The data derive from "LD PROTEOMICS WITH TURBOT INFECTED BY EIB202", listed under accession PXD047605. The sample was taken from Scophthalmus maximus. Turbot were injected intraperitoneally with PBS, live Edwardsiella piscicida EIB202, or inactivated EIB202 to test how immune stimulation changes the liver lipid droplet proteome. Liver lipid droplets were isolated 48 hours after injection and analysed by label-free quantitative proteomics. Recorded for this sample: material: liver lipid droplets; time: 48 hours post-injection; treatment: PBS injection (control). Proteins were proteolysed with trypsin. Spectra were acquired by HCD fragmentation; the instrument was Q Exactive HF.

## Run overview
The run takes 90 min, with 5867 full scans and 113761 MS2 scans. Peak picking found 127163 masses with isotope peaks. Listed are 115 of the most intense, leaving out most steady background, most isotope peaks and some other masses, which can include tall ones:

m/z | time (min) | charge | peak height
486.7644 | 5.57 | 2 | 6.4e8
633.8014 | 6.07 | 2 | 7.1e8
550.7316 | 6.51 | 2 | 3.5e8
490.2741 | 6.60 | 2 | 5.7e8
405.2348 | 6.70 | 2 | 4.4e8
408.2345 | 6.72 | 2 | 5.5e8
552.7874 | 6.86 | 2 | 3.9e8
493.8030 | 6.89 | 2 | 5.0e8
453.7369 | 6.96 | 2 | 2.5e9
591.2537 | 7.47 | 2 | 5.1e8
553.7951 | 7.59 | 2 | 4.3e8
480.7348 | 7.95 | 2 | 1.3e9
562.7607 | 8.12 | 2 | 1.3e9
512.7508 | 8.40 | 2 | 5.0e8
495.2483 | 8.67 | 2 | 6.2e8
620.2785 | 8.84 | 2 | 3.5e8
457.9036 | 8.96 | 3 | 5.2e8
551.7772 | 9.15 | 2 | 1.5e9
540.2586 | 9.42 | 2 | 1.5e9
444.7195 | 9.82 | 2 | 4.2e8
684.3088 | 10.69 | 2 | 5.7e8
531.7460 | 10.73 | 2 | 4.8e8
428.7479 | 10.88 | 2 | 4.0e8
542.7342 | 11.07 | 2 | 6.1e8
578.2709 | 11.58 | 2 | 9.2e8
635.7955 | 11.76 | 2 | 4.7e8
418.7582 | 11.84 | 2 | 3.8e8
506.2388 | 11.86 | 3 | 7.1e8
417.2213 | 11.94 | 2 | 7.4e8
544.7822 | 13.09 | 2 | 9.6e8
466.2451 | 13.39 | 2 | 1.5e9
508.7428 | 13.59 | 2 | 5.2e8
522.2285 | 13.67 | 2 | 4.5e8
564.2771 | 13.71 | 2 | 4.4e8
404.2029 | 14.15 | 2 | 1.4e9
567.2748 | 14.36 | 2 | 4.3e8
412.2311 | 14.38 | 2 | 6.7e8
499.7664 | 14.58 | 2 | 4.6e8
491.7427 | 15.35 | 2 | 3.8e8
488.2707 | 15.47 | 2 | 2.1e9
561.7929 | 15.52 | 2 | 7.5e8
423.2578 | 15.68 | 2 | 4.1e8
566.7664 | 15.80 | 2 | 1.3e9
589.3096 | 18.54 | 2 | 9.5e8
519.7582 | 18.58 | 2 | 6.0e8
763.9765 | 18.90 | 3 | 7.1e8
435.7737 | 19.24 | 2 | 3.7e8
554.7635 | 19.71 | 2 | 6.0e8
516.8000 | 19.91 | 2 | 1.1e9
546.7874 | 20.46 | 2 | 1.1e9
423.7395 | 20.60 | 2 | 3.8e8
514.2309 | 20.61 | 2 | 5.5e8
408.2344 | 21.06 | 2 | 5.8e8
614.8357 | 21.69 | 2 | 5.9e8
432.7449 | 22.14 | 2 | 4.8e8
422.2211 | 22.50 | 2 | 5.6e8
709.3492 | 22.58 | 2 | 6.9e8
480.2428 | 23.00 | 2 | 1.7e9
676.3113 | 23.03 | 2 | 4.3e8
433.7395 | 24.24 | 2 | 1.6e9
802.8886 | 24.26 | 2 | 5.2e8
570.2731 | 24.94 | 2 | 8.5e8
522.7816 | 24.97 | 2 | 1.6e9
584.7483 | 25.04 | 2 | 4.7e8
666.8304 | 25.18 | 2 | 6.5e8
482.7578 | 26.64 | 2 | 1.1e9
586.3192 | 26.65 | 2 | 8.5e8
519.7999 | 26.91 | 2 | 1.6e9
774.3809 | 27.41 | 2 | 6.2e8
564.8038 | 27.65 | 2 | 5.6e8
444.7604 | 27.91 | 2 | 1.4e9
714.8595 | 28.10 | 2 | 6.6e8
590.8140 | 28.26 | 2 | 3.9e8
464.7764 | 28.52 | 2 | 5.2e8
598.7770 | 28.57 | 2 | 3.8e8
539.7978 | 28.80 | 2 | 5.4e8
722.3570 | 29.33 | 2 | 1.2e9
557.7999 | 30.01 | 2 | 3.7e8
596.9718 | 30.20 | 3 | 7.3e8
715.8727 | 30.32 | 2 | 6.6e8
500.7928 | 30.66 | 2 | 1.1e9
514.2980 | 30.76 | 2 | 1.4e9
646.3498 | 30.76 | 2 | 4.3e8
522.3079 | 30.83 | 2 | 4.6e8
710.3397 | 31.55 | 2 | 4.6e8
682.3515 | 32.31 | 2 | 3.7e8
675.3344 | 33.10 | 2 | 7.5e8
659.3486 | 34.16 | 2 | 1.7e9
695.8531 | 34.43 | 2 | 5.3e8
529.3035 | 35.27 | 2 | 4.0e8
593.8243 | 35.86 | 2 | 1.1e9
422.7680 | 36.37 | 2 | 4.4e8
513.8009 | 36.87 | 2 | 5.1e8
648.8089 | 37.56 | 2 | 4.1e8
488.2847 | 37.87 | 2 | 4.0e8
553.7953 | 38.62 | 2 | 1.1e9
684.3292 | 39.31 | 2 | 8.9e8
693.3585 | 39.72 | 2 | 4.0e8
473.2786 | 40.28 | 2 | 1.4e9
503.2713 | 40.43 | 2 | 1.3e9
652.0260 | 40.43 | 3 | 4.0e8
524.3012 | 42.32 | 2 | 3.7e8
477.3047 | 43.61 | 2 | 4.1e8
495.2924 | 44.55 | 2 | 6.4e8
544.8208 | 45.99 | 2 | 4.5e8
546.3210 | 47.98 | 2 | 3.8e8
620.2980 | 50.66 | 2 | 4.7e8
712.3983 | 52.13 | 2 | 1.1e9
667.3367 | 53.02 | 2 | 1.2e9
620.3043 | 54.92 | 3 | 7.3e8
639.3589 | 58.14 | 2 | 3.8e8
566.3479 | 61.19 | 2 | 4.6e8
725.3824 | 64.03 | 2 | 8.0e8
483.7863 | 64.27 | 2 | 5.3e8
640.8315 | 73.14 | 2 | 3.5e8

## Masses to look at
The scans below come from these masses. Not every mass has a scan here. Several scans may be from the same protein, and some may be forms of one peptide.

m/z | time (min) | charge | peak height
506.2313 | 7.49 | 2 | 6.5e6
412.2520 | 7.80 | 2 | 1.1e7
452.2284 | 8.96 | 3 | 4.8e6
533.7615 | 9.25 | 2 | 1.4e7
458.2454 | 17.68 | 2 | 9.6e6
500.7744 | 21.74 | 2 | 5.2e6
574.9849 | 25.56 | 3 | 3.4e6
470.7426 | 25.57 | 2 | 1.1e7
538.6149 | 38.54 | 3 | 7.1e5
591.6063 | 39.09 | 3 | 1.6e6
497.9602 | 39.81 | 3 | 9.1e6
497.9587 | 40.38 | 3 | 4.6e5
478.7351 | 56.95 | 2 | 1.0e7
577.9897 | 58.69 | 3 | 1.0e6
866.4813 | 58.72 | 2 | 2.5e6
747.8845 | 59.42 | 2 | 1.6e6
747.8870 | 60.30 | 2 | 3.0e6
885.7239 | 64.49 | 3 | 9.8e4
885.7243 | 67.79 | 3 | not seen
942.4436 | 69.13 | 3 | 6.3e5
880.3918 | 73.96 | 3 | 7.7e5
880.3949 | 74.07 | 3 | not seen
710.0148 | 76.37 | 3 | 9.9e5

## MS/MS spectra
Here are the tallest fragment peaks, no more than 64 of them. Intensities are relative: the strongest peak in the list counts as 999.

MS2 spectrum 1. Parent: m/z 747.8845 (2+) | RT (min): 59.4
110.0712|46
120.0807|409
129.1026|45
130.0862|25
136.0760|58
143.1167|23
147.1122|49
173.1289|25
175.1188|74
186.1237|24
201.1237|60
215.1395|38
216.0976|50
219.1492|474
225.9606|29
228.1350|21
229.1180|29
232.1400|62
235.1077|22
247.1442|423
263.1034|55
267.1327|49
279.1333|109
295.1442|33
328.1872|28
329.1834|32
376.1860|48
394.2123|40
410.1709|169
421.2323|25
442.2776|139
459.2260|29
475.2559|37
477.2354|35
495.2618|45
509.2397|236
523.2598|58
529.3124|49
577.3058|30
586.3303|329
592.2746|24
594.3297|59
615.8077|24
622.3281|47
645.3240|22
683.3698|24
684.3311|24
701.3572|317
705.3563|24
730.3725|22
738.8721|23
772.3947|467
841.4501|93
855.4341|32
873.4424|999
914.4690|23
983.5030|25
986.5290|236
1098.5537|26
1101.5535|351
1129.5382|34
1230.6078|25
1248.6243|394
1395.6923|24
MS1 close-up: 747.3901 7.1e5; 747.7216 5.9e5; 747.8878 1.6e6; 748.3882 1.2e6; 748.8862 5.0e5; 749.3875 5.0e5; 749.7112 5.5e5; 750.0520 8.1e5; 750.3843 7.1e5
Assignments:
y(9) 873.4424
a(2) 219.1492
y(8) 772.3947
b(2) 247.1442
immonium F 120.0807
y(12) 1248.6243
y(11) 1101.5535
y(6) 586.3303
y(7) 701.3572
b(4) 509.2397
y(10) 986.5290
internal FFD 410.1709
y(4) 442.2776
y(1) 175.1188
y(2) 232.1400
internal DI-CO 201.1237
a(5) 594.3297
internal FD 263.1034
y(5) 529.3124
internal FDI 376.1860
b(5) 622.3281
b(3) 394.2123
internal IT 215.1395
internal FDIT 477.2354
internal FF 295.1442
y(9)-H2O 855.4341
internal DI 229.1180
y(12)-H2O 1230.6078
y(12)-H2O^2 615.8077
b(6)-H2O 705.3563
y(7)-NH3 684.3311
y(13) 1395.6923
p-H2O^2 738.8721
internal FD-CO 235.1077
ID: VFFDITADGSPIGR
Probability: 99%

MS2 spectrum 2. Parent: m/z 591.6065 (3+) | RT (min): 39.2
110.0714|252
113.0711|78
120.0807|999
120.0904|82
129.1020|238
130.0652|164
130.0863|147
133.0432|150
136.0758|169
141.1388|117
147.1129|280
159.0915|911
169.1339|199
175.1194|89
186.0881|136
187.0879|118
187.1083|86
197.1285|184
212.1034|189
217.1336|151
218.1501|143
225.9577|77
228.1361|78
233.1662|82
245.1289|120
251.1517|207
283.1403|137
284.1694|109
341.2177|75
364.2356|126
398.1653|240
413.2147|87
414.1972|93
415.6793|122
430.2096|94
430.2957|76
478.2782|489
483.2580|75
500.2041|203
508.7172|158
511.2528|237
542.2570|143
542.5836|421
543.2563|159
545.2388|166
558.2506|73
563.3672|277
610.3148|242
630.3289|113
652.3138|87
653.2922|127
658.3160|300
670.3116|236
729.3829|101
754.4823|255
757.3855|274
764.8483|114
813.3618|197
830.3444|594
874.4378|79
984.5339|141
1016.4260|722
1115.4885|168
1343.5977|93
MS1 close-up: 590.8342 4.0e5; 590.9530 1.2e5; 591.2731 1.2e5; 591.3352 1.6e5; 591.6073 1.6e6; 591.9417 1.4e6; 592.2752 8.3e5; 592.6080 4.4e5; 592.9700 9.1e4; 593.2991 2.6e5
Assignments:
immonium F 120.0807
immonium W 159.0915
y(7) 1016.4260
y(6) 830.3444
y(13)^3 542.5836
b(6) 658.3160
y(1) 147.1129
b(7) 757.3855
immonium H 110.0714
internal PNAD 398.1653
y(1)-H2O 129.1020
internal PNADL 511.2528
y(5) 670.3116
y(7)-NH3^2 500.2041
y(13)^2 813.3618
internal PN 212.1034
y(8) 1115.4885
b(5) 545.2388
y(7)^2 508.7172
a(2) 217.1336
immonium C(cam) 133.0432
y(1)-NH3 130.0863
y(4) 542.2570
internal PNA 283.1403
internal NA 186.0881
y(5)-NH3 653.2922
y(6)^2 415.6793
b(2) 245.1289
y(12)^2 764.8483
a(6) 630.3289
y(2) 284.1694
b(4) 430.2096
y(10) 1343.5977
internal NADL 414.1972
y(5)-H2O 652.3138
y(3) 413.2147
y(8)^2 558.2506
ID: FPNADLVWC[Carbamidomethyl]QEEHK
Probability: 99%

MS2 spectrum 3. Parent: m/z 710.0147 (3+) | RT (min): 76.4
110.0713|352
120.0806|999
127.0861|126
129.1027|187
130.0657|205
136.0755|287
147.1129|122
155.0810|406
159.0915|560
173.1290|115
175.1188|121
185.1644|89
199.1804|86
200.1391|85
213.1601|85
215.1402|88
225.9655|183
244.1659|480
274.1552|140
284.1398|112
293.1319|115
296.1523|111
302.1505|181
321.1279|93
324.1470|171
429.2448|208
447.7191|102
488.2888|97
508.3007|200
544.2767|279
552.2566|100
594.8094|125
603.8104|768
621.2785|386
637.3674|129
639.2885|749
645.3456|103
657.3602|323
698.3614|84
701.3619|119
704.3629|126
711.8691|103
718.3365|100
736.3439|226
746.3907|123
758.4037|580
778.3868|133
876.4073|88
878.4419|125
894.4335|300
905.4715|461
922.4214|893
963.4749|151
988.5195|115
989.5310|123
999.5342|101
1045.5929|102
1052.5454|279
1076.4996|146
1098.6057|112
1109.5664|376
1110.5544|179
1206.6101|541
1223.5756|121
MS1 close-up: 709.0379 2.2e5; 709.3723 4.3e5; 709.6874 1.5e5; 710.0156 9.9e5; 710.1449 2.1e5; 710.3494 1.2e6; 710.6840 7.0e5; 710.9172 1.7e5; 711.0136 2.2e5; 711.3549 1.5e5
Assignments:
immonium F 120.0806
b(7) 922.4214
y(11)^2 603.8104
b(5) 639.2885
y(7) 758.4037
immonium W 159.0915
y(11) 1206.6101
y(2) 244.1659
y(8) 905.4715
internal PG 155.0810
b(5)-H2O 621.2785
y(10) 1109.5664
immonium H 110.0713
y(6) 657.3602
y(16)-NH3^2 894.4335
y(5) 544.2767
y(9) 1052.5454
b(6) 736.3439
y(4) 429.2448
y(1)-H2O 129.1027
internal PGF 302.1505
b(2) 324.1470
b(9) 1076.4996
internal PG-CO 127.0861
y(11)-H2O^2 594.8094
y(1) 147.1129
b(10) 1223.5756
internal PW 284.1398
a(2) 296.1523
b(6)-H2O 718.3365
b(4) 552.2566
internal TL 215.1402
ID: HWLDSPWPGFFTLDGQPK
Probability: 99%

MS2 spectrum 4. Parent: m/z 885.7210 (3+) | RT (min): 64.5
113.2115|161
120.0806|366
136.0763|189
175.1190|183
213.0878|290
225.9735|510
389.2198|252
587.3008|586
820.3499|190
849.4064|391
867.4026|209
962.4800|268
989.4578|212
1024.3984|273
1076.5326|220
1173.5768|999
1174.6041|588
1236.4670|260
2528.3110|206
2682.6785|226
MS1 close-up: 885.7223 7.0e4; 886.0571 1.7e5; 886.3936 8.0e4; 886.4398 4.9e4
Assignments:
y(10) 1173.5768
y(10)^2 587.3008
y(7) 849.4064
immonium F 120.0806
internal DP 213.0878
b(8) 1024.3984
y(8) 962.4800
b(10) 1236.4670
b(3) 389.2198
y(9) 1076.5326
y(1) 175.1190
ID: FLQMC[Carbamidomethyl]NDDPDVM[Oxidation]PNLTDDFPVR
Probability: 85%

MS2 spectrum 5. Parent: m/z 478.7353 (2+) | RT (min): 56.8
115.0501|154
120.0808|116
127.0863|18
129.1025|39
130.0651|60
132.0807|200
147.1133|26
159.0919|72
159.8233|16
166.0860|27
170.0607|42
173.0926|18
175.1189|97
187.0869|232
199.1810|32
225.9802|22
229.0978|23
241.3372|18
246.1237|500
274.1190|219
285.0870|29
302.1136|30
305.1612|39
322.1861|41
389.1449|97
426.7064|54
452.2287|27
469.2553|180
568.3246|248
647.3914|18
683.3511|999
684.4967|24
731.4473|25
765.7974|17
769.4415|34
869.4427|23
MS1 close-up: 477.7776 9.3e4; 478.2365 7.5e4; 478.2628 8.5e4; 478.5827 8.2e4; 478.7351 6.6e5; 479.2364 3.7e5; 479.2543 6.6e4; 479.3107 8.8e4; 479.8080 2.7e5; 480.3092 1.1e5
Assignments:
y(5) 683.3511
a(2) 246.1237
y(4) 568.3246
b(2) 274.1190
y(3) 469.2553
immonium F 120.0808
b(3) 389.1449
y(1) 175.1189
immonium W 159.0919
y(6)-NH3^2 426.7064
y(2) 322.1861
y(2)-NH3 305.1612
internal WD 302.1136
y(3)-NH3 452.2287
ID: SWDVFFR
Probability: 99%

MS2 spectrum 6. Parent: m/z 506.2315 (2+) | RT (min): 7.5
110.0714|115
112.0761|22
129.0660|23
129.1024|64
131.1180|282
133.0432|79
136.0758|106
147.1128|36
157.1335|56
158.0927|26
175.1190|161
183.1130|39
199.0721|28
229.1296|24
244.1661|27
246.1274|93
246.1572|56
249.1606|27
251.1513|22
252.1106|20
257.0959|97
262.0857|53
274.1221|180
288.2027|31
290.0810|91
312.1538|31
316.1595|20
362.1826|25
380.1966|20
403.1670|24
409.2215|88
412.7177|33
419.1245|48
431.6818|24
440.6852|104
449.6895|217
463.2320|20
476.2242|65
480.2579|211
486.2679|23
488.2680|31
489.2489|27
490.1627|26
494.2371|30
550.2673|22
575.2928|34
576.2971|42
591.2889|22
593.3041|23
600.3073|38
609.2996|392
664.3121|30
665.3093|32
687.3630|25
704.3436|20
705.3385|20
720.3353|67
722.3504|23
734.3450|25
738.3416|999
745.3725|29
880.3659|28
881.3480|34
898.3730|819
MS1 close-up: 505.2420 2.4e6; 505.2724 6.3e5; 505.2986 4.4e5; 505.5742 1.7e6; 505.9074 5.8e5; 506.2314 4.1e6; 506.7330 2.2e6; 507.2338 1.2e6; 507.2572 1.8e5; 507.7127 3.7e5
Assignments:
y(6) 738.3416
y(7) 898.3730
y(5) 609.2996
y(7)^2 449.6895
y(4) 480.2579
b(2) 274.1221
y(1) 175.1190
immonium Y 136.0758
y(7)-H2O^2 440.6852
a(2) 246.1274
internal C[Carbamidomethyl]E 290.0810
y(3) 409.2215
immonium C(cam) 133.0432
y(6)-H2O 720.3353
y(2) 246.1572
internal C[Carbamidomethyl]E-CO 262.0857
internal C[Carbamidomethyl]EE 419.1245
y(7)-NH3 881.3480
y(7)-H2O 880.3659
y(1)-NH3 158.0927
internal C[Carbamidomethyl]EEA 490.1627
b(3) 403.1670
y(2)-NH3 229.1296
y(5)-H2O 591.2889
y(4)-NH3 463.2320
ID: IC[Carbamidomethyl]EEAYAR
Probability: 99%
Probably mixed in: EIHNVEQNDM[Oxidation]LR (3+, m/z 505.24): y(2) 288.2027, b(4) 494.2371, y(4) 550.2673, b(5) 593.3041, y(5) 664.3121, b(6) 722.3504

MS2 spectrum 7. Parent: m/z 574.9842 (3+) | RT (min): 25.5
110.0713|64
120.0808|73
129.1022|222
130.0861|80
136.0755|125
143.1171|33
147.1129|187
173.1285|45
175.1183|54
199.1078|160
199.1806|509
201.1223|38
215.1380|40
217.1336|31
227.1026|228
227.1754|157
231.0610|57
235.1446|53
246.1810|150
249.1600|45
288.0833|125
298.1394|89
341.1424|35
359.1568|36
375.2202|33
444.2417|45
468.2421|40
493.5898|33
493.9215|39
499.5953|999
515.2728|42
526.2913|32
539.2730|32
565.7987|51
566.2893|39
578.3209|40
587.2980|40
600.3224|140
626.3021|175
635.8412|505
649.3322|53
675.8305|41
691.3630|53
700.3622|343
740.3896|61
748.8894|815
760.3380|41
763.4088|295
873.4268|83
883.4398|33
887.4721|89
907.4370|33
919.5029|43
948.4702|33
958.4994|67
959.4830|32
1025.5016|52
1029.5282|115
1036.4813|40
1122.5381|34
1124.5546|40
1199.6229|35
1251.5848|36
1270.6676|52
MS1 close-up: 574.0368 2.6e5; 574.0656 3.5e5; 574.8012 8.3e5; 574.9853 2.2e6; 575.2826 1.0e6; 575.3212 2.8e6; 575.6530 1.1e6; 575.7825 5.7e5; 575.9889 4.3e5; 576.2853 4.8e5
Assignments:
y(14)^3 499.5953
y(14)^2 748.8894
a(2) 199.1806
y(12)^2 635.8412
y(13)^2 700.3622
internal PE 227.1026
y(1)-H2O 129.1022
y(1) 147.1129
internal PE-CO 199.1078
b(2) 227.1754
y(2) 246.1810
y(11)^2 600.3224
y(9) 1029.5282
internal PEA 298.1394
y(1)-NH3 130.0861
y(8) 958.4994
y(13)-H2O^2 691.3630
y(12) 1270.6676
y(9)^2 515.2728
y(5) 587.2980
internal PEAGL 468.2421
y(11) 1199.6229
y(3) 375.2202
ID: LIPEAGLASQRPDEVK
Probability: 99%

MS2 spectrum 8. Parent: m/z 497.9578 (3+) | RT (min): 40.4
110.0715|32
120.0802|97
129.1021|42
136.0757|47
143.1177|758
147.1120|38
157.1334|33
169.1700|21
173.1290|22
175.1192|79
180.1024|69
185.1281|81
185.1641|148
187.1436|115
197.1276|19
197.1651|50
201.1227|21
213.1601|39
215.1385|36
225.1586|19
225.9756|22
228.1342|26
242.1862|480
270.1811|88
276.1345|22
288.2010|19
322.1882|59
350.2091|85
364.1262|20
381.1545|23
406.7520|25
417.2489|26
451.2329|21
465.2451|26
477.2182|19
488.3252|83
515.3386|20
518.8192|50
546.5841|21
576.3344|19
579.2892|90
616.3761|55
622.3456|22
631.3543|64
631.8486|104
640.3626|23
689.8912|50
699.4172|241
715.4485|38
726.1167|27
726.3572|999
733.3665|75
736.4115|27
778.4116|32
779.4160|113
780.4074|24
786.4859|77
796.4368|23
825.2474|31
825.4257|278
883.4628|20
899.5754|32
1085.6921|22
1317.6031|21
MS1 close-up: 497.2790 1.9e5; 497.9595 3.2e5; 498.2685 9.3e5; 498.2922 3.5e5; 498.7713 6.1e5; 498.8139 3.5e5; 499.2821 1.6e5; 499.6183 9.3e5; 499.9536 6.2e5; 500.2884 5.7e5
Assignments:
a(2) 185.1641
y(11)-NH3^2 631.8486
y(4) 488.3252
y(1) 175.1192
y(7) 786.4859
y(11)-H2O^2 631.3543
y(5) 616.3761
y(12)^2 689.8912
y(9)^2 518.8192
b(2) 213.1601
y(6) 715.4485
immonium H 110.0715
y(8) 899.5754
y(11)^2 640.3626
y(2) 288.2010
y(10)^2 576.3344
ID: LVQDHLAVQSLIR
Probability: 99%

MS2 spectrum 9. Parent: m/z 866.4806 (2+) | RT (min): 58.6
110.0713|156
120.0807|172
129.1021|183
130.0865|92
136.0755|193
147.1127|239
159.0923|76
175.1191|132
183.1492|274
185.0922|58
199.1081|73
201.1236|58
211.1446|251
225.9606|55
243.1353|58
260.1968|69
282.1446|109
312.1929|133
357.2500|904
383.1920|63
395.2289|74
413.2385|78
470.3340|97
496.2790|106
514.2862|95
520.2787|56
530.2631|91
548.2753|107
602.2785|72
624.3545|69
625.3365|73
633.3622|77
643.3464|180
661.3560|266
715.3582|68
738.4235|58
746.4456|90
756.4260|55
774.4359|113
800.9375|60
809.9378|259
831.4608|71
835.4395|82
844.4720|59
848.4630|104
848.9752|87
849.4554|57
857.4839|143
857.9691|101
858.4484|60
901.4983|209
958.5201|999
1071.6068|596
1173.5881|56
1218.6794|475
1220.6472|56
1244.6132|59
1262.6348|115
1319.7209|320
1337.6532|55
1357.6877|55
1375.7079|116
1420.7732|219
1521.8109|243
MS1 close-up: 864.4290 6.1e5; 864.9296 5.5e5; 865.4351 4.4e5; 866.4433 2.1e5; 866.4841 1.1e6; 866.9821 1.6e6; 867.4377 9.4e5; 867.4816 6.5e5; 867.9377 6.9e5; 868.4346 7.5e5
Assignments:
y(10) 958.5201
y(3) 357.2500
y(11) 1071.6068
y(12) 1218.6794
y(13) 1319.7209
a(2) 183.1492
b(6) 661.3560
y(16)^2 809.9378
b(2) 211.1446
y(15) 1521.8109
y(1) 147.1127
y(14) 1420.7732
y(9) 901.4983
y(1)-H2O 129.1021
b(6)-H2O 643.3464
immonium F 120.0807
p-H2O^2 857.4839
b(3) 312.1929
b(14) 1375.7079
b(13) 1262.6348
b(7) 774.4359
internal PTTTF 548.2753
b(5)-H2O 496.2790
p-NH3^2 857.9691
y(4) 470.3340
b(5) 514.2862
y(1)-NH3 130.0865
a(7) 746.4456
b(4) 413.2385
a(6) 633.3622
b(4)-H2O 395.2289
internal PT 199.1081
b(8) 831.4608
y(2) 260.1968
y(16)-H2O^2 800.9375
b(13)-H2O 1244.6132
y(8) 844.4720
b(12)-H2O 1173.5881
b(7)-H2O 756.4260
b(14)-H2O 1357.6877
ID: LPTTTFIGGSESALPLK
Probability: 99%

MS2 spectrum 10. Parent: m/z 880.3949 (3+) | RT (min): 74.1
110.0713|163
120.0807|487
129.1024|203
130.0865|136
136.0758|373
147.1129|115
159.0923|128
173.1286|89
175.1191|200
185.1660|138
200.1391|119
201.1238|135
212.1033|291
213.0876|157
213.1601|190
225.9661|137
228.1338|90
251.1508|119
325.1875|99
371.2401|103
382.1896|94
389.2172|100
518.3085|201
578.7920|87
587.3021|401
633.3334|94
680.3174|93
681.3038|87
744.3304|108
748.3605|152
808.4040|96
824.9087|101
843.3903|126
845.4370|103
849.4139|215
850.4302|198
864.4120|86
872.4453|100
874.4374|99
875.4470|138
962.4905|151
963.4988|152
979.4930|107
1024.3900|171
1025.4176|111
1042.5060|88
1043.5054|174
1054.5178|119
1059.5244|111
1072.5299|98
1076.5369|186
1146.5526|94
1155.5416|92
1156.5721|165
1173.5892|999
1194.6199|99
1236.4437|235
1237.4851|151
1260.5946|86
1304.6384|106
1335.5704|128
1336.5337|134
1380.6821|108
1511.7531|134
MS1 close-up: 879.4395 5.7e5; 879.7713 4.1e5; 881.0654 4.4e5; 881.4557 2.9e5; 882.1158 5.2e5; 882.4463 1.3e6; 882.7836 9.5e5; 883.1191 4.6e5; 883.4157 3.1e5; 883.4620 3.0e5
Relative to scan 4, this peptide measures about 15.98 Da lighter. Recurring here: scan 4's b(8), b(10), y(1), y(7), y(8), y(9), y(10) and y(10)^2.
Assignments:
y(10) 1173.5892
immonium F 120.0807
y(10)^2 587.3021
internal PN 212.1033
b(10) 1236.4437
y(7) 849.4139
y(4) 518.3085
y(1) 175.1191
y(9) 1076.5369
b(8) 1024.3900
y(10)-NH3 1156.5721
internal DP 213.0876
y(6) 748.3605
y(8) M+1 963.4988
y(8) 962.4905
internal NL-CO 200.1391
y(9)-NH3 1059.5244
y(11) 1304.6384
y(3) 371.2401
b(3) 389.2172
internal PNL 325.1875
y(14)^2 808.4040
y(5) 633.3334
internal NL 228.1338
y(10)-NH3^2 578.7920
ID: FLQMC[Carbamidomethyl]NDDPDVMPNLTDDFPVR
Probability: 99%

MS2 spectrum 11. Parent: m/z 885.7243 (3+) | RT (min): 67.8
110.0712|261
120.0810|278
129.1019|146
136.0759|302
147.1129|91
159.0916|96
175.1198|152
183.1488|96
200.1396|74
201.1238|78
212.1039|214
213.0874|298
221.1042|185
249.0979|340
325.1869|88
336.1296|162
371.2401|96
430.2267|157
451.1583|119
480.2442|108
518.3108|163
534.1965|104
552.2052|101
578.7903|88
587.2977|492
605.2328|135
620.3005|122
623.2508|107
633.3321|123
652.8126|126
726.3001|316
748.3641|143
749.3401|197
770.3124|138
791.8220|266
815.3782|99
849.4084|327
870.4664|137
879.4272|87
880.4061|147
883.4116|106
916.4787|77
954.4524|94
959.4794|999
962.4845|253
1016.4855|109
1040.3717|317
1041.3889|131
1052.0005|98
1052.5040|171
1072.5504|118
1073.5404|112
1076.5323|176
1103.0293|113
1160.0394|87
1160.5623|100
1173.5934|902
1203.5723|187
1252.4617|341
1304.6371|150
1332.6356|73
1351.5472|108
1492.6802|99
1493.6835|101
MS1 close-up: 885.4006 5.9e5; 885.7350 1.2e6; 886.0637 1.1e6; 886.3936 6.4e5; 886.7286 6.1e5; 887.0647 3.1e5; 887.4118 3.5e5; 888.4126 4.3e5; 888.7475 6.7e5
The same precursor as scan 4, but 3 min later. A modification may sit on another residue here, which would move the fragments between the two sites. Recurring here: scan 4's y(1), y(7), y(8), y(9), y(10) and y(10)^2.
Assignments:
y(10) 1173.5934
y(10)^2 587.2977
b(10) 1252.4617
y(7) 849.4084
b(8) 1040.3717
immonium F 120.0810
y(8) 962.4845
y(9) 1076.5323
y(4) 518.3108
y(1) 175.1198
y(11) 1304.6371
y(6) 748.3641
y(11)^2 652.8126
y(5) 633.3321
b(11) 1351.5472
y(3) 371.2401
internal PNL 325.1869
y(10)-NH3^2 578.7903
ID: FLQM[Oxidation]C[Carbamidomethyl]NDDPDVMPNLTDDFPVR
Probability: 99%

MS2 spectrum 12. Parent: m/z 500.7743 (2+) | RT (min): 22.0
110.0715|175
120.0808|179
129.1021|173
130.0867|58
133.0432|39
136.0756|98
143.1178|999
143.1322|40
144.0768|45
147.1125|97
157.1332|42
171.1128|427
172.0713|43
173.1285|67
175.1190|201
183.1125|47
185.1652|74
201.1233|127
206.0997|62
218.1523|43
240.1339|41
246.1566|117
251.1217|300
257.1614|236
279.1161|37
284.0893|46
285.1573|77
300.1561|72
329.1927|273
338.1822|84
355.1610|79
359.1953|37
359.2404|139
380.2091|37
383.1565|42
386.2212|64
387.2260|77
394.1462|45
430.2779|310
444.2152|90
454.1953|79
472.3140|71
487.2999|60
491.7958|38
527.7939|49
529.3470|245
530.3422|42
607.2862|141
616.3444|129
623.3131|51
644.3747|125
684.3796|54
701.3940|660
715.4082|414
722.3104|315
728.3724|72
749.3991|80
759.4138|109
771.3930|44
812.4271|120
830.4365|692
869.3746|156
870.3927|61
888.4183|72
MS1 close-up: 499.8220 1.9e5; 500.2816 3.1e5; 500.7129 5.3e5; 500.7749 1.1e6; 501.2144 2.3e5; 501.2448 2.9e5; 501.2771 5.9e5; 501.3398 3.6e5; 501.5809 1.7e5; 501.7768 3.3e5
Assignments:
a(2) 143.1178
y(8) 830.4365
y(7) 701.3940
b(2) 171.1128
y(4) 430.2779
y(5) 529.3470
y(1) 175.1190
y(3) 359.2404
y(6) 644.3747
y(8)-H2O 812.4271
y(2) 246.1566
b(5)-H2O 454.1953
b(3) 300.1561
ID: GLEGDVAIAR
Probability: 99%

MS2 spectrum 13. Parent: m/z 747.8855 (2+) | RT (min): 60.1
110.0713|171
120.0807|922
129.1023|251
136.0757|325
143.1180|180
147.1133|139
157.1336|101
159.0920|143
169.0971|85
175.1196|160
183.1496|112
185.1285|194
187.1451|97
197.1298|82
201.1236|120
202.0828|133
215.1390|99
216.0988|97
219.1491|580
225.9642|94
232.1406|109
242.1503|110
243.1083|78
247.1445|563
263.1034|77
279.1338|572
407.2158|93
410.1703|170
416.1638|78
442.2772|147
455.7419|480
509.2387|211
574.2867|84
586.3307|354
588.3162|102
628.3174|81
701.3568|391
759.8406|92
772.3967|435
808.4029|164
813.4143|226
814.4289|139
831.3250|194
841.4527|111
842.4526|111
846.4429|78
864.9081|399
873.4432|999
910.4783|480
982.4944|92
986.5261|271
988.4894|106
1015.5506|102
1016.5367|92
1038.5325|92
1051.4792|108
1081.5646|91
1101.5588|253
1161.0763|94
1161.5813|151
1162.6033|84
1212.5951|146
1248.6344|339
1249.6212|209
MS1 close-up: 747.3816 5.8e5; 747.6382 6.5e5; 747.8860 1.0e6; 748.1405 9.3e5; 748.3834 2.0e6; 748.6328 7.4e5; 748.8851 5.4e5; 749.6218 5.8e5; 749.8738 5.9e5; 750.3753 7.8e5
Same precursor as scan 1. Recurring here: scan 1's y(4), y(6), y(7), y(8), y(9), y(10), y(11) and y(12).
Assignments:
y(9) 873.4432
immonium F 120.0807
a(2) 219.1491
b(2) 247.1445
y(8) 772.3967
y(7) 701.3568
y(6) 586.3307
y(12) 1248.6344
y(10) 986.5261
y(11) 1101.5588
b(4) 509.2387
internal FFD 410.1703
y(1) 175.1196
y(4) 442.2772
y(2) 232.1406
internal IT 215.1390
internal IT-CO 187.1451
internal IT-H2O 197.1298
internal FD 263.1034
ID: VFFDITADGSPIGR
Probability: 99%

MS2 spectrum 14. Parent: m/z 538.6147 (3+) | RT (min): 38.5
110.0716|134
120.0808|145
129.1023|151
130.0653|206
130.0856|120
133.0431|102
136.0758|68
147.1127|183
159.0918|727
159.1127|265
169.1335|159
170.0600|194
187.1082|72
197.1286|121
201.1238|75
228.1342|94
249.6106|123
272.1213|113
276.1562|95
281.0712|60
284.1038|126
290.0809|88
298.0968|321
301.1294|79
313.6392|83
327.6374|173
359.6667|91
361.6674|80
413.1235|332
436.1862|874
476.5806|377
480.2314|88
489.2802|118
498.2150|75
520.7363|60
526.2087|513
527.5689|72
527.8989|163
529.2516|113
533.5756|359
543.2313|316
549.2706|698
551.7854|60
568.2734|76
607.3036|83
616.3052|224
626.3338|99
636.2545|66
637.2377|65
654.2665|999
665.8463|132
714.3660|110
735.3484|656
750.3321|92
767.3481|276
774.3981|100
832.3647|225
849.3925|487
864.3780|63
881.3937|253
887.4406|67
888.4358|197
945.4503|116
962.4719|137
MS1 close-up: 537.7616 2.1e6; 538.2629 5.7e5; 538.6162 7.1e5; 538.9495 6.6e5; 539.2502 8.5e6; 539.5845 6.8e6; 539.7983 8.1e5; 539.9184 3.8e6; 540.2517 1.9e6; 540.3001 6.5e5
Assignments:
y(13)^3 476.5806
a(2) 159.1127
y(11)^2 616.3052
immonium F 120.0808
immonium H 110.0716
y(12)^2 665.8463
y(5) 489.2802
y(13)^2 714.3660
y(6) 626.3338
y(11)-H2O^2 607.3036
b(2) 187.1082
y(10)^2 551.7854
ID: SVPVEDFTIHGGLSR
Probability: 80%

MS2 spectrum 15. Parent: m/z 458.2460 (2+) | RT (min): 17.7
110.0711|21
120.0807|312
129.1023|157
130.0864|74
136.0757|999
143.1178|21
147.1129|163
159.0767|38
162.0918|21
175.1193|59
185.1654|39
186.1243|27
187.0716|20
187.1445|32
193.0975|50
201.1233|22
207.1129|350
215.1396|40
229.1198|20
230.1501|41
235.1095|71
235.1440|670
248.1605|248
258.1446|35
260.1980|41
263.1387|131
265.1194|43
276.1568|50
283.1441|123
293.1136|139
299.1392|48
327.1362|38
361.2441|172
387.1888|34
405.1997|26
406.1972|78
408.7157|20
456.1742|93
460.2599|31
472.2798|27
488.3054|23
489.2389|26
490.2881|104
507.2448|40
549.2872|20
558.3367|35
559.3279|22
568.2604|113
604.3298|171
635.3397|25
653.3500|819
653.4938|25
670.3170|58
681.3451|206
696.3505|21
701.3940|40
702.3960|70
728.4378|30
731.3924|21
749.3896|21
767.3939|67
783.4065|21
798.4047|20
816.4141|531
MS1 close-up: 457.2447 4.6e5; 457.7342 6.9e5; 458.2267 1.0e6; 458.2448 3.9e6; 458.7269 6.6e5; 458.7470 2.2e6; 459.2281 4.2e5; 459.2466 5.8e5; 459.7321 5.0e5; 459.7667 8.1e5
Assignments:
immonium Y 136.0757
y(5) 653.3500
a(2) 235.1440
y(6) 816.4141
y(2) 248.1605
y(3) 361.2441
y(1) 147.1129
y(1)-H2O 129.1023
internal YE 293.1136
b(2) 263.1387
y(4) 490.2881
internal YYE 456.1742
internal YEL 406.1972
y(1)-NH3 130.0864
internal YY-CO 299.1392
internal YE-CO 265.1194
y(2)-H2O 230.1501
internal YELT 507.2448
internal LT 215.1396
internal YY 327.1362
internal LT-CO 187.1445
y(4)-H2O 472.2798
y(5)-H2O 635.3397
y(6)-H2O 798.4047
ID: VYYELTK
Probability: 99%

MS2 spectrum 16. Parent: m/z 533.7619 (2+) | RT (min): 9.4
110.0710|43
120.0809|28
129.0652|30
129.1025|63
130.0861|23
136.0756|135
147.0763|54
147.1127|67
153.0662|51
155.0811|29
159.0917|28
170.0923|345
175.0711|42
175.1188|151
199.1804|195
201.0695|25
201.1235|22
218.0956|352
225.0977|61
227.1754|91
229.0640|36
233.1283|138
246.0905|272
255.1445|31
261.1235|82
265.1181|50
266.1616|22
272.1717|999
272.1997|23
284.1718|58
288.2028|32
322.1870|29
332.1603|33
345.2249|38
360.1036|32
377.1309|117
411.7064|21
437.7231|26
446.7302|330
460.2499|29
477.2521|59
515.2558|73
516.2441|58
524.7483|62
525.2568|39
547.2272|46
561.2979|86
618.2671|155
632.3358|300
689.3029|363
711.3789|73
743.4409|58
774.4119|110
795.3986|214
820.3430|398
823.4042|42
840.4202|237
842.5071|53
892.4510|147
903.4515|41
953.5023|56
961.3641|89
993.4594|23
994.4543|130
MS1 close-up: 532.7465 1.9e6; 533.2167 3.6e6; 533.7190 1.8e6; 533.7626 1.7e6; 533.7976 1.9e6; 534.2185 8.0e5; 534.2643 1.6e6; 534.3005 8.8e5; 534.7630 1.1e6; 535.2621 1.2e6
Assignments:
y(8)^2 446.7302
y(6) 632.3358
y(7) 795.3986
y(1) 175.1188
y(8) 892.4510
immonium Y 136.0756
y(5) 561.2979
a(2) 147.0763
b(2) 175.0711
y(3) 345.2249
internal PYA 332.1603
y(4) 460.2499
y(8)-H2O^2 437.7231
ID: SSPYATDVAR
Probability: 98%
Probably mixed in: NMMAAC[Carbamidomethyl]DPR (2+, m/z 533.22): b(2) 246.0905, y(2) 272.1717, b(3) 377.1309, y(4) 547.2272, y(5) 618.2671, y(6) 689.3029, y(7) 820.3430

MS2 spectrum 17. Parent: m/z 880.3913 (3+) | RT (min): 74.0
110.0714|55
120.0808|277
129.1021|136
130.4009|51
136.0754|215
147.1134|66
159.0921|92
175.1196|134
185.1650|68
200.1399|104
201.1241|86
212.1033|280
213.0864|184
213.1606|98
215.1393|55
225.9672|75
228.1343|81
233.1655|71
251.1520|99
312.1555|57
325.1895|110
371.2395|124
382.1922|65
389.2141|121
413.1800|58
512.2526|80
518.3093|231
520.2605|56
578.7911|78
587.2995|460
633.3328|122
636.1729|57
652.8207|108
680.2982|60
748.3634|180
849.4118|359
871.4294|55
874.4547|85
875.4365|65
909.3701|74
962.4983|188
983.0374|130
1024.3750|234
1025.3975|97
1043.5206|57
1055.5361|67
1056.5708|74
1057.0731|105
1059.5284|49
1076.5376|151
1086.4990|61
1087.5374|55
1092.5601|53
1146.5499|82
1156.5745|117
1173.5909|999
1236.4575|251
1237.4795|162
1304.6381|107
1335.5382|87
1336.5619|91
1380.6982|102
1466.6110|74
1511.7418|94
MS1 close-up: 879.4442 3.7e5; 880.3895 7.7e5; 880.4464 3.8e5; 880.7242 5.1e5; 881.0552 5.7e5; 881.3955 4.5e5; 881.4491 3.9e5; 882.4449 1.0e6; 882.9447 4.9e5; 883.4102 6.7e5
The same precursor as scan 10 and at about the same time. The peaks in common include scan 10's y(5), y(6), y(7), y(8), y(9), y(10), y(10)^2 and y(11).
Assignments:
y(10) 1173.5909
y(10)^2 587.2995
y(7) 849.4118
internal PN 212.1033
immonium F 120.0808
b(10) 1236.4575
b(8) 1024.3750
y(4) 518.3093
y(8) 962.4983
internal DP 213.0864
y(6) 748.3634
y(9) 1076.5376
y(1) 175.1196
y(3) 371.2395
y(5) 633.3328
b(3) 389.2141
y(10)-NH3 1156.5745
internal PNL 325.1895
y(11)^2 652.8207
y(11) 1304.6381
internal NL-CO 200.1399
b(11) 1335.5382
internal NL 228.1343
y(10)-NH3^2 578.7911
b(7) 909.3701
a(2) 233.1655
b(5) 680.2982
internal PDV 312.1555
b(4) 520.2605
internal LT 215.1393
y(9)-NH3 1059.5284
ID: FLQMC[Carbamidomethyl]NDDPDVMPNLTDDFPVR
Probability: 99%

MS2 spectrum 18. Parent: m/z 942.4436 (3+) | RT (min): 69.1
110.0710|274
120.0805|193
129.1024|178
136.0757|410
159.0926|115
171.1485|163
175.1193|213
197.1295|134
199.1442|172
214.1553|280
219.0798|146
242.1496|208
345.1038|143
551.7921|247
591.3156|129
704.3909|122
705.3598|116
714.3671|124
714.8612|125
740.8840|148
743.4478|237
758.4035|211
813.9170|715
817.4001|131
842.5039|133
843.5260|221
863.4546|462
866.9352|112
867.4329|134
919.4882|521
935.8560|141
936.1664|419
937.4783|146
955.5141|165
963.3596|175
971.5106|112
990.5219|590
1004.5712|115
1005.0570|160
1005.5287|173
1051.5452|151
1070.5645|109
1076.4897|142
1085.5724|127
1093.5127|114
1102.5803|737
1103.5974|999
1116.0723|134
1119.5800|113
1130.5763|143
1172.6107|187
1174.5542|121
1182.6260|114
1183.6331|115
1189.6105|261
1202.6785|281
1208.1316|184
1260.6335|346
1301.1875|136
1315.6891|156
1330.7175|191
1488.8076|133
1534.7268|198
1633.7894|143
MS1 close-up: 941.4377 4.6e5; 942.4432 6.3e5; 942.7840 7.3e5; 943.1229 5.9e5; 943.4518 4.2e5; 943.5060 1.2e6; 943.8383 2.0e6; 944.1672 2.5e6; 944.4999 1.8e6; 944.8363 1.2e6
Assignments:
y(9) 1102.5803
immonium Y 136.0757
a(2) 214.1553
immonium H 110.0710
y(10) 1189.6105
y(9)^2 551.7921
y(1) 175.1193
b(2) 242.1496
y(13) 1534.7268
immonium F 120.0805
b(7)-NH3 963.3596
y(8) 1005.5287
y(14) 1633.7894
y(15)^2 M+1 867.4329
y(14)^2 817.4001
immonium W 159.0926
y(15)^2 866.9352
ID: QLYDC[Carbamidomethyl]NWIVVNC[Carbamidomethyl]ASPGNYFHVLR
Probability: 90%

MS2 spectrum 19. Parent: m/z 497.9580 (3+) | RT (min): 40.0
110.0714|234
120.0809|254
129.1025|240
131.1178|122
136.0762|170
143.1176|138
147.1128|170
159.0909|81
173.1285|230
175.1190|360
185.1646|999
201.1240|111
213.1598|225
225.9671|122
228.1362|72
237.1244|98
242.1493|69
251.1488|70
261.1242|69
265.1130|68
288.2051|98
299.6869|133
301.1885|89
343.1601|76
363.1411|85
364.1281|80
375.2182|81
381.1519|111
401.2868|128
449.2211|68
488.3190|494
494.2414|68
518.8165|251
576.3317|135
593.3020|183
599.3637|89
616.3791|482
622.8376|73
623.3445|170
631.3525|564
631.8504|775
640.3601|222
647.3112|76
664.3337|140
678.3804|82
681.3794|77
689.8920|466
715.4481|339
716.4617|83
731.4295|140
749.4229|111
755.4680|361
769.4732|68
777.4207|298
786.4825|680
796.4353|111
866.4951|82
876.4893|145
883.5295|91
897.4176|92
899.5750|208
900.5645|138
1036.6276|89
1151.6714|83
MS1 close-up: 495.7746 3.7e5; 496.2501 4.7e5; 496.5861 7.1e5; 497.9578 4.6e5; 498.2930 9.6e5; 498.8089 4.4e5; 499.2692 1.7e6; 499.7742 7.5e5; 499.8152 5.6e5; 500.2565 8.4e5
The same precursor as scan 8 and at about the same time. Recurring here: scan 8's y(5), y(6), y(7), y(8), y(9)^2, y(10)^2, y(11)^2 and y(12)^2.
Assignments:
a(2) 185.1646
y(11)-NH3^2 631.8504
y(7) 786.4825
y(11)-H2O^2 631.3525
y(4) 488.3190
y(5) 616.3791
y(12)^2 689.8920
y(1) 175.1190
y(6) 715.4481
b(7) 777.4207
y(9)^2 518.8165
immonium H 110.0714
internal SL-CO 173.1285
b(2) 213.1598
y(11)^2 640.3601
y(8) 899.5750
b(5) 593.3020
b(8) 876.4893
y(10)^2 576.3317
y(5)-H2O^2 299.6869
y(3) 401.2868
internal QDH 381.1519
internal SL 201.1240
y(2) 288.2051
y(9) 1036.6276
y(12)-NH3^2 681.3794
internal VQD 343.1601
internal VQ 228.1362
internal HL 251.1488
ID: LVQDHLAVQSLIR
Probability: 99%

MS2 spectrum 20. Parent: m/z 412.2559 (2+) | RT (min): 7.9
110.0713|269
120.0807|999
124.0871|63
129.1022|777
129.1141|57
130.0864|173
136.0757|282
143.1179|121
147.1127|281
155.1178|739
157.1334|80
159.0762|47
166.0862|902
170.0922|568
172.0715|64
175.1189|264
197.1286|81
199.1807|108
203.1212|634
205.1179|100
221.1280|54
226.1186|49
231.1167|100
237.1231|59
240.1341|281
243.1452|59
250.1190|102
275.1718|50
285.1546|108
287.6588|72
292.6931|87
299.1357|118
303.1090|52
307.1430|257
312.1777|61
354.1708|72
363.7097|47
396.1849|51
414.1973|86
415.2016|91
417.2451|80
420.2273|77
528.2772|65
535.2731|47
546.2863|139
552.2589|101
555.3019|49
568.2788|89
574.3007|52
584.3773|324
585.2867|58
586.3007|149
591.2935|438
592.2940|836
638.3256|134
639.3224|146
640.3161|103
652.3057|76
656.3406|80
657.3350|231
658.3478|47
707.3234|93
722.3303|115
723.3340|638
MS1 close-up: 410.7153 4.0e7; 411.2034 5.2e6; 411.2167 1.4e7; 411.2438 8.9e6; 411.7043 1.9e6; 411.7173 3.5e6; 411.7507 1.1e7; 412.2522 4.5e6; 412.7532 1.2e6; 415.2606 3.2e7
Assignments: none made
ID: no confident match

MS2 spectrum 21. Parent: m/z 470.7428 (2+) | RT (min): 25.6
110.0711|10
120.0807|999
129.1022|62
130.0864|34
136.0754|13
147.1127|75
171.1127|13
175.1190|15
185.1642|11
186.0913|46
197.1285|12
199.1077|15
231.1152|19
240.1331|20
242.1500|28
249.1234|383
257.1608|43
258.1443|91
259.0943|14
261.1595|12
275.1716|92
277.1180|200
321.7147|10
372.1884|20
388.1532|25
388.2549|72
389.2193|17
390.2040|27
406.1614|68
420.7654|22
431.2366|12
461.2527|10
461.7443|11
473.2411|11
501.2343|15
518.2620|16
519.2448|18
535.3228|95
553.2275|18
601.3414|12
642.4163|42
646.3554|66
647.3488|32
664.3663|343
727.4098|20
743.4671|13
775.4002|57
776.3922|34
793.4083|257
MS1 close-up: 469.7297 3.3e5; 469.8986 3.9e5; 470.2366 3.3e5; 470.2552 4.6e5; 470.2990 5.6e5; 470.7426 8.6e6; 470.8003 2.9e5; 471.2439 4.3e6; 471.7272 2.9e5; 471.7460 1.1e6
Assignments:
immonium F 120.0807
a(2) 249.1234
y(5) 664.3663
y(6) 793.4083
b(2) 277.1180
y(4) 535.3228
y(2) 275.1716
y(2)-NH3 258.1443
y(1) 147.1127
y(3) 388.2549
b(3) 406.1614
y(5)-H2O 646.3554
y(1)-H2O 129.1022
y(6)-H2O 775.4002
y(2)-H2O 257.1608
y(1)-NH3 130.0864
internal LQ 242.1500
internal EFL 390.2040
b(3)-H2O 388.1532
internal EFL-H2O 372.1884
b(4) 553.2275
internal EEFL 519.2448
internal FLQ 389.2193
internal EFLQ 518.2620
internal EE 259.0943
internal FL 261.1595
ID: FEEFLQK
Probability: 99%

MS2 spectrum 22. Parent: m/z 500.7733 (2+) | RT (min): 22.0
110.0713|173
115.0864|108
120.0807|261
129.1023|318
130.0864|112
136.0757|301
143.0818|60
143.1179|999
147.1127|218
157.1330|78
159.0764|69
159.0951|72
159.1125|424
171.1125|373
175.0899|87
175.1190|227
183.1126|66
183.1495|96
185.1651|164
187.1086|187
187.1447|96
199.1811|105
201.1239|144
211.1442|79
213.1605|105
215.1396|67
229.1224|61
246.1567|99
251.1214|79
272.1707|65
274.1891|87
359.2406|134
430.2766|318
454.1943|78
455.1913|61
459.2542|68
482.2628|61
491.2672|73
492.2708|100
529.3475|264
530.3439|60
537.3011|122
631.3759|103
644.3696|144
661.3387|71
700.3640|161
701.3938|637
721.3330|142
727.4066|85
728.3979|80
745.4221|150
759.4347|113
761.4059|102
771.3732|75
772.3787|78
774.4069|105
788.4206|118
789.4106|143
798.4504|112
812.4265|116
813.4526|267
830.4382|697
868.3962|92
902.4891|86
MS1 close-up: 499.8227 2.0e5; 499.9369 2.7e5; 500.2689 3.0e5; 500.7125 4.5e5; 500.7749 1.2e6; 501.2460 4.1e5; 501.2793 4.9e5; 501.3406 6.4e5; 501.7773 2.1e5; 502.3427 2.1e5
The same precursor as scan 12 and at about the same time. The peaks in common include that scan's y(1), y(2), y(3), y(4), y(5), y(6), y(7) and y(8).
Assignments:
a(2) 143.1179
y(8) 830.4382
y(7) 701.3938
b(2) 171.1125
y(4) 430.2766
y(5) 529.3475
y(1) 175.1190
y(6) 644.3696
y(3) 359.2406
y(8)-H2O 812.4265
y(2) 246.1567
b(5)-H2O 454.1943
ID: GLEGDVAIAR
Probability: 99%

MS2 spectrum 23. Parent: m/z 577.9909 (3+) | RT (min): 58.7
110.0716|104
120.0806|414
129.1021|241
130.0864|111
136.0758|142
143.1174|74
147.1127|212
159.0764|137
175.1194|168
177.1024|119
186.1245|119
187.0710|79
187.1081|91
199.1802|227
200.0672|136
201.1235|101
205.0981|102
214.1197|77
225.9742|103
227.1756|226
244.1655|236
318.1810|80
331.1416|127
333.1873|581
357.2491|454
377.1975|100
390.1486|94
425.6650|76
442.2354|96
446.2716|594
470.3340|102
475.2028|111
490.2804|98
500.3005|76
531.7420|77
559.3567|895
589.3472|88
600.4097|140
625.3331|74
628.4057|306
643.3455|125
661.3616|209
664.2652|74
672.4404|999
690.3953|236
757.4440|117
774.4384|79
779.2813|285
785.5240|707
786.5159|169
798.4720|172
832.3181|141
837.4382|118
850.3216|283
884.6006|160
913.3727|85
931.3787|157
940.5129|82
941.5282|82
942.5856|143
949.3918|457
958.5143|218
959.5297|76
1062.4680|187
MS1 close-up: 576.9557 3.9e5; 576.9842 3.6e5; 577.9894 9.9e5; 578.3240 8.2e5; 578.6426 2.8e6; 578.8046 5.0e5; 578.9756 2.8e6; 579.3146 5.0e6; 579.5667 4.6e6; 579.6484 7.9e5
Same neutral mass as scan 9, in a different charge state and at about the same time. The peaks in common include that scan's b(6), b(7), y(1), y(3), y(4) and y(10).
Assignments:
y(3) 357.2491
immonium F 120.0806
y(6) 628.4057
y(1)-H2O 129.1021
y(10) 958.5143
y(1) 147.1127
b(6) 661.3616
b(6)-H2O 643.3455
y(7) 757.4440
y(1)-NH3 130.0864
y(4) 470.3340
y(10)-H2O 940.5129
b(7) 774.4384
ID: LPTTTFIGGSESALPLK
Probability: 90%
Probably mixed in: TTM[Oxidation]EGQDAVIIILGTR (3+, m/z 578.64): y(1) 175.1194, y(3) 333.1873, y(4) 446.2716, y(5) 559.3567, y(6) 672.4404, b(7) 779.2813, y(7) 785.5240, b(8) 850.3216, b(9) 949.3918

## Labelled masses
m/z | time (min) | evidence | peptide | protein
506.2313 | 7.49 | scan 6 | IC[Carbamidomethyl]EEAYAR | 2-oxoglutarate dehydrogenase complex component E1 (A0A2U9BWN3)
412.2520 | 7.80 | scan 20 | unassigned | -
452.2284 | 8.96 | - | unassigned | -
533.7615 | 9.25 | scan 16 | SSPYATDVAR | 2-oxoglutarate dehydrogenase complex component E1 (A0A2U9BWN3)
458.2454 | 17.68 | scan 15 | VYYELTK | 2-oxoglutarate dehydrogenase complex component E1 (A0A2U9BWN3)
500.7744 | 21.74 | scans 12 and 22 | GLEGDVAIAR | 2-oxoglutarate dehydrogenase complex component E1 (A0A2U9BWN3)
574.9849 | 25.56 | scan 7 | LIPEAGLASQRPDEVK | 2-oxoglutarate dehydrogenase complex component E1 (A0A2U9BWN3)
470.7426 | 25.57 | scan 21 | FEEFLQK | 2-oxoglutarate dehydrogenase complex component E1 (A0A2U9BWN3)
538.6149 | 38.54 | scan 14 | SVPVEDFTIHGGLSR (uncertain) | 2-oxoglutarate dehydrogenase complex component E1 (A0A2U9BWN3), if the peptide is right
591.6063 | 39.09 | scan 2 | FPNADLVWC[Carbamidomethyl]QEEHK | 2-oxoglutarate dehydrogenase complex component E1 (A0A2U9BWN3)
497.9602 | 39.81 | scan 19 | LVQDHLAVQSLIR | 2-oxoglutarate dehydrogenase complex component E1 (A0A2U9BWN3)
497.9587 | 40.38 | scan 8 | LVQDHLAVQSLIR | 2-oxoglutarate dehydrogenase complex component E1 (A0A2U9BWN3)
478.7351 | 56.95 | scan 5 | SWDVFFR | 2-oxoglutarate dehydrogenase complex component E1 (A0A2U9BWN3)
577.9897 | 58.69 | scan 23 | LPTTTFIGGSESALPLK | 2-oxoglutarate dehydrogenase complex component E1 (A0A2U9BWN3)
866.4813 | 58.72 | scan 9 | LPTTTFIGGSESALPLK | 2-oxoglutarate dehydrogenase complex component E1 (A0A2U9BWN3)
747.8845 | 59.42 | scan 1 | VFFDITADGSPIGR | 2-oxoglutarate dehydrogenase complex component E1 (A0A2U9BWN3)
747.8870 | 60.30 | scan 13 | VFFDITADGSPIGR | 2-oxoglutarate dehydrogenase complex component E1 (A0A2U9BWN3)
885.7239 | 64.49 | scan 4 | FLQMC[Carbamidomethyl]NDDPDVM[Oxidation]PNLTDDFPVR | 2-oxoglutarate dehydrogenase complex component E1 (A0A2U9BWN3)
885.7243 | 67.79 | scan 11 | FLQM[Oxidation]C[Carbamidomethyl]NDDPDVMPNLTDDFPVR | 2-oxoglutarate dehydrogenase complex component E1 (A0A2U9BWN3)
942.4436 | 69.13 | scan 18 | QLYDC[Carbamidomethyl]NWIVVNC[Carbamidomethyl]ASPGNYFHVLR | 2-oxoglutarate dehydrogenase complex component E1 (A0A2U9BWN3)
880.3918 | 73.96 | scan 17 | FLQMC[Carbamidomethyl]NDDPDVMPNLTDDFPVR | 2-oxoglutarate dehydrogenase complex component E1 (A0A2U9BWN3)
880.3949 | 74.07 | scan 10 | FLQMC[Carbamidomethyl]NDDPDVMPNLTDDFPVR | 2-oxoglutarate dehydrogenase complex component E1 (A0A2U9BWN3)
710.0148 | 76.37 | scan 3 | HWLDSPWPGFFTLDGQPK | 2-oxoglutarate dehydrogenase complex component E1 (A0A2U9BWN3)

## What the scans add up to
- Scans 1, 2, 3, 4, 5, 6, 7, 8, 9, 10, 11, 12, 13, 15, 16, 17, 18, 19, 21, 22 and 23: 14 peptides of 2-oxoglutarate dehydrogenase complex component E1 (SMAX5B_015220, A0A2U9BWN3). These scans cover residues 88-94, 131-143, 196-212, 272-278, 465-474, 573-580, 591-608, 806-850, 891-906, 915-921, 927-936, 955-968 and 1757-1770 of its 1915 residues. Scan 14 may belong here too.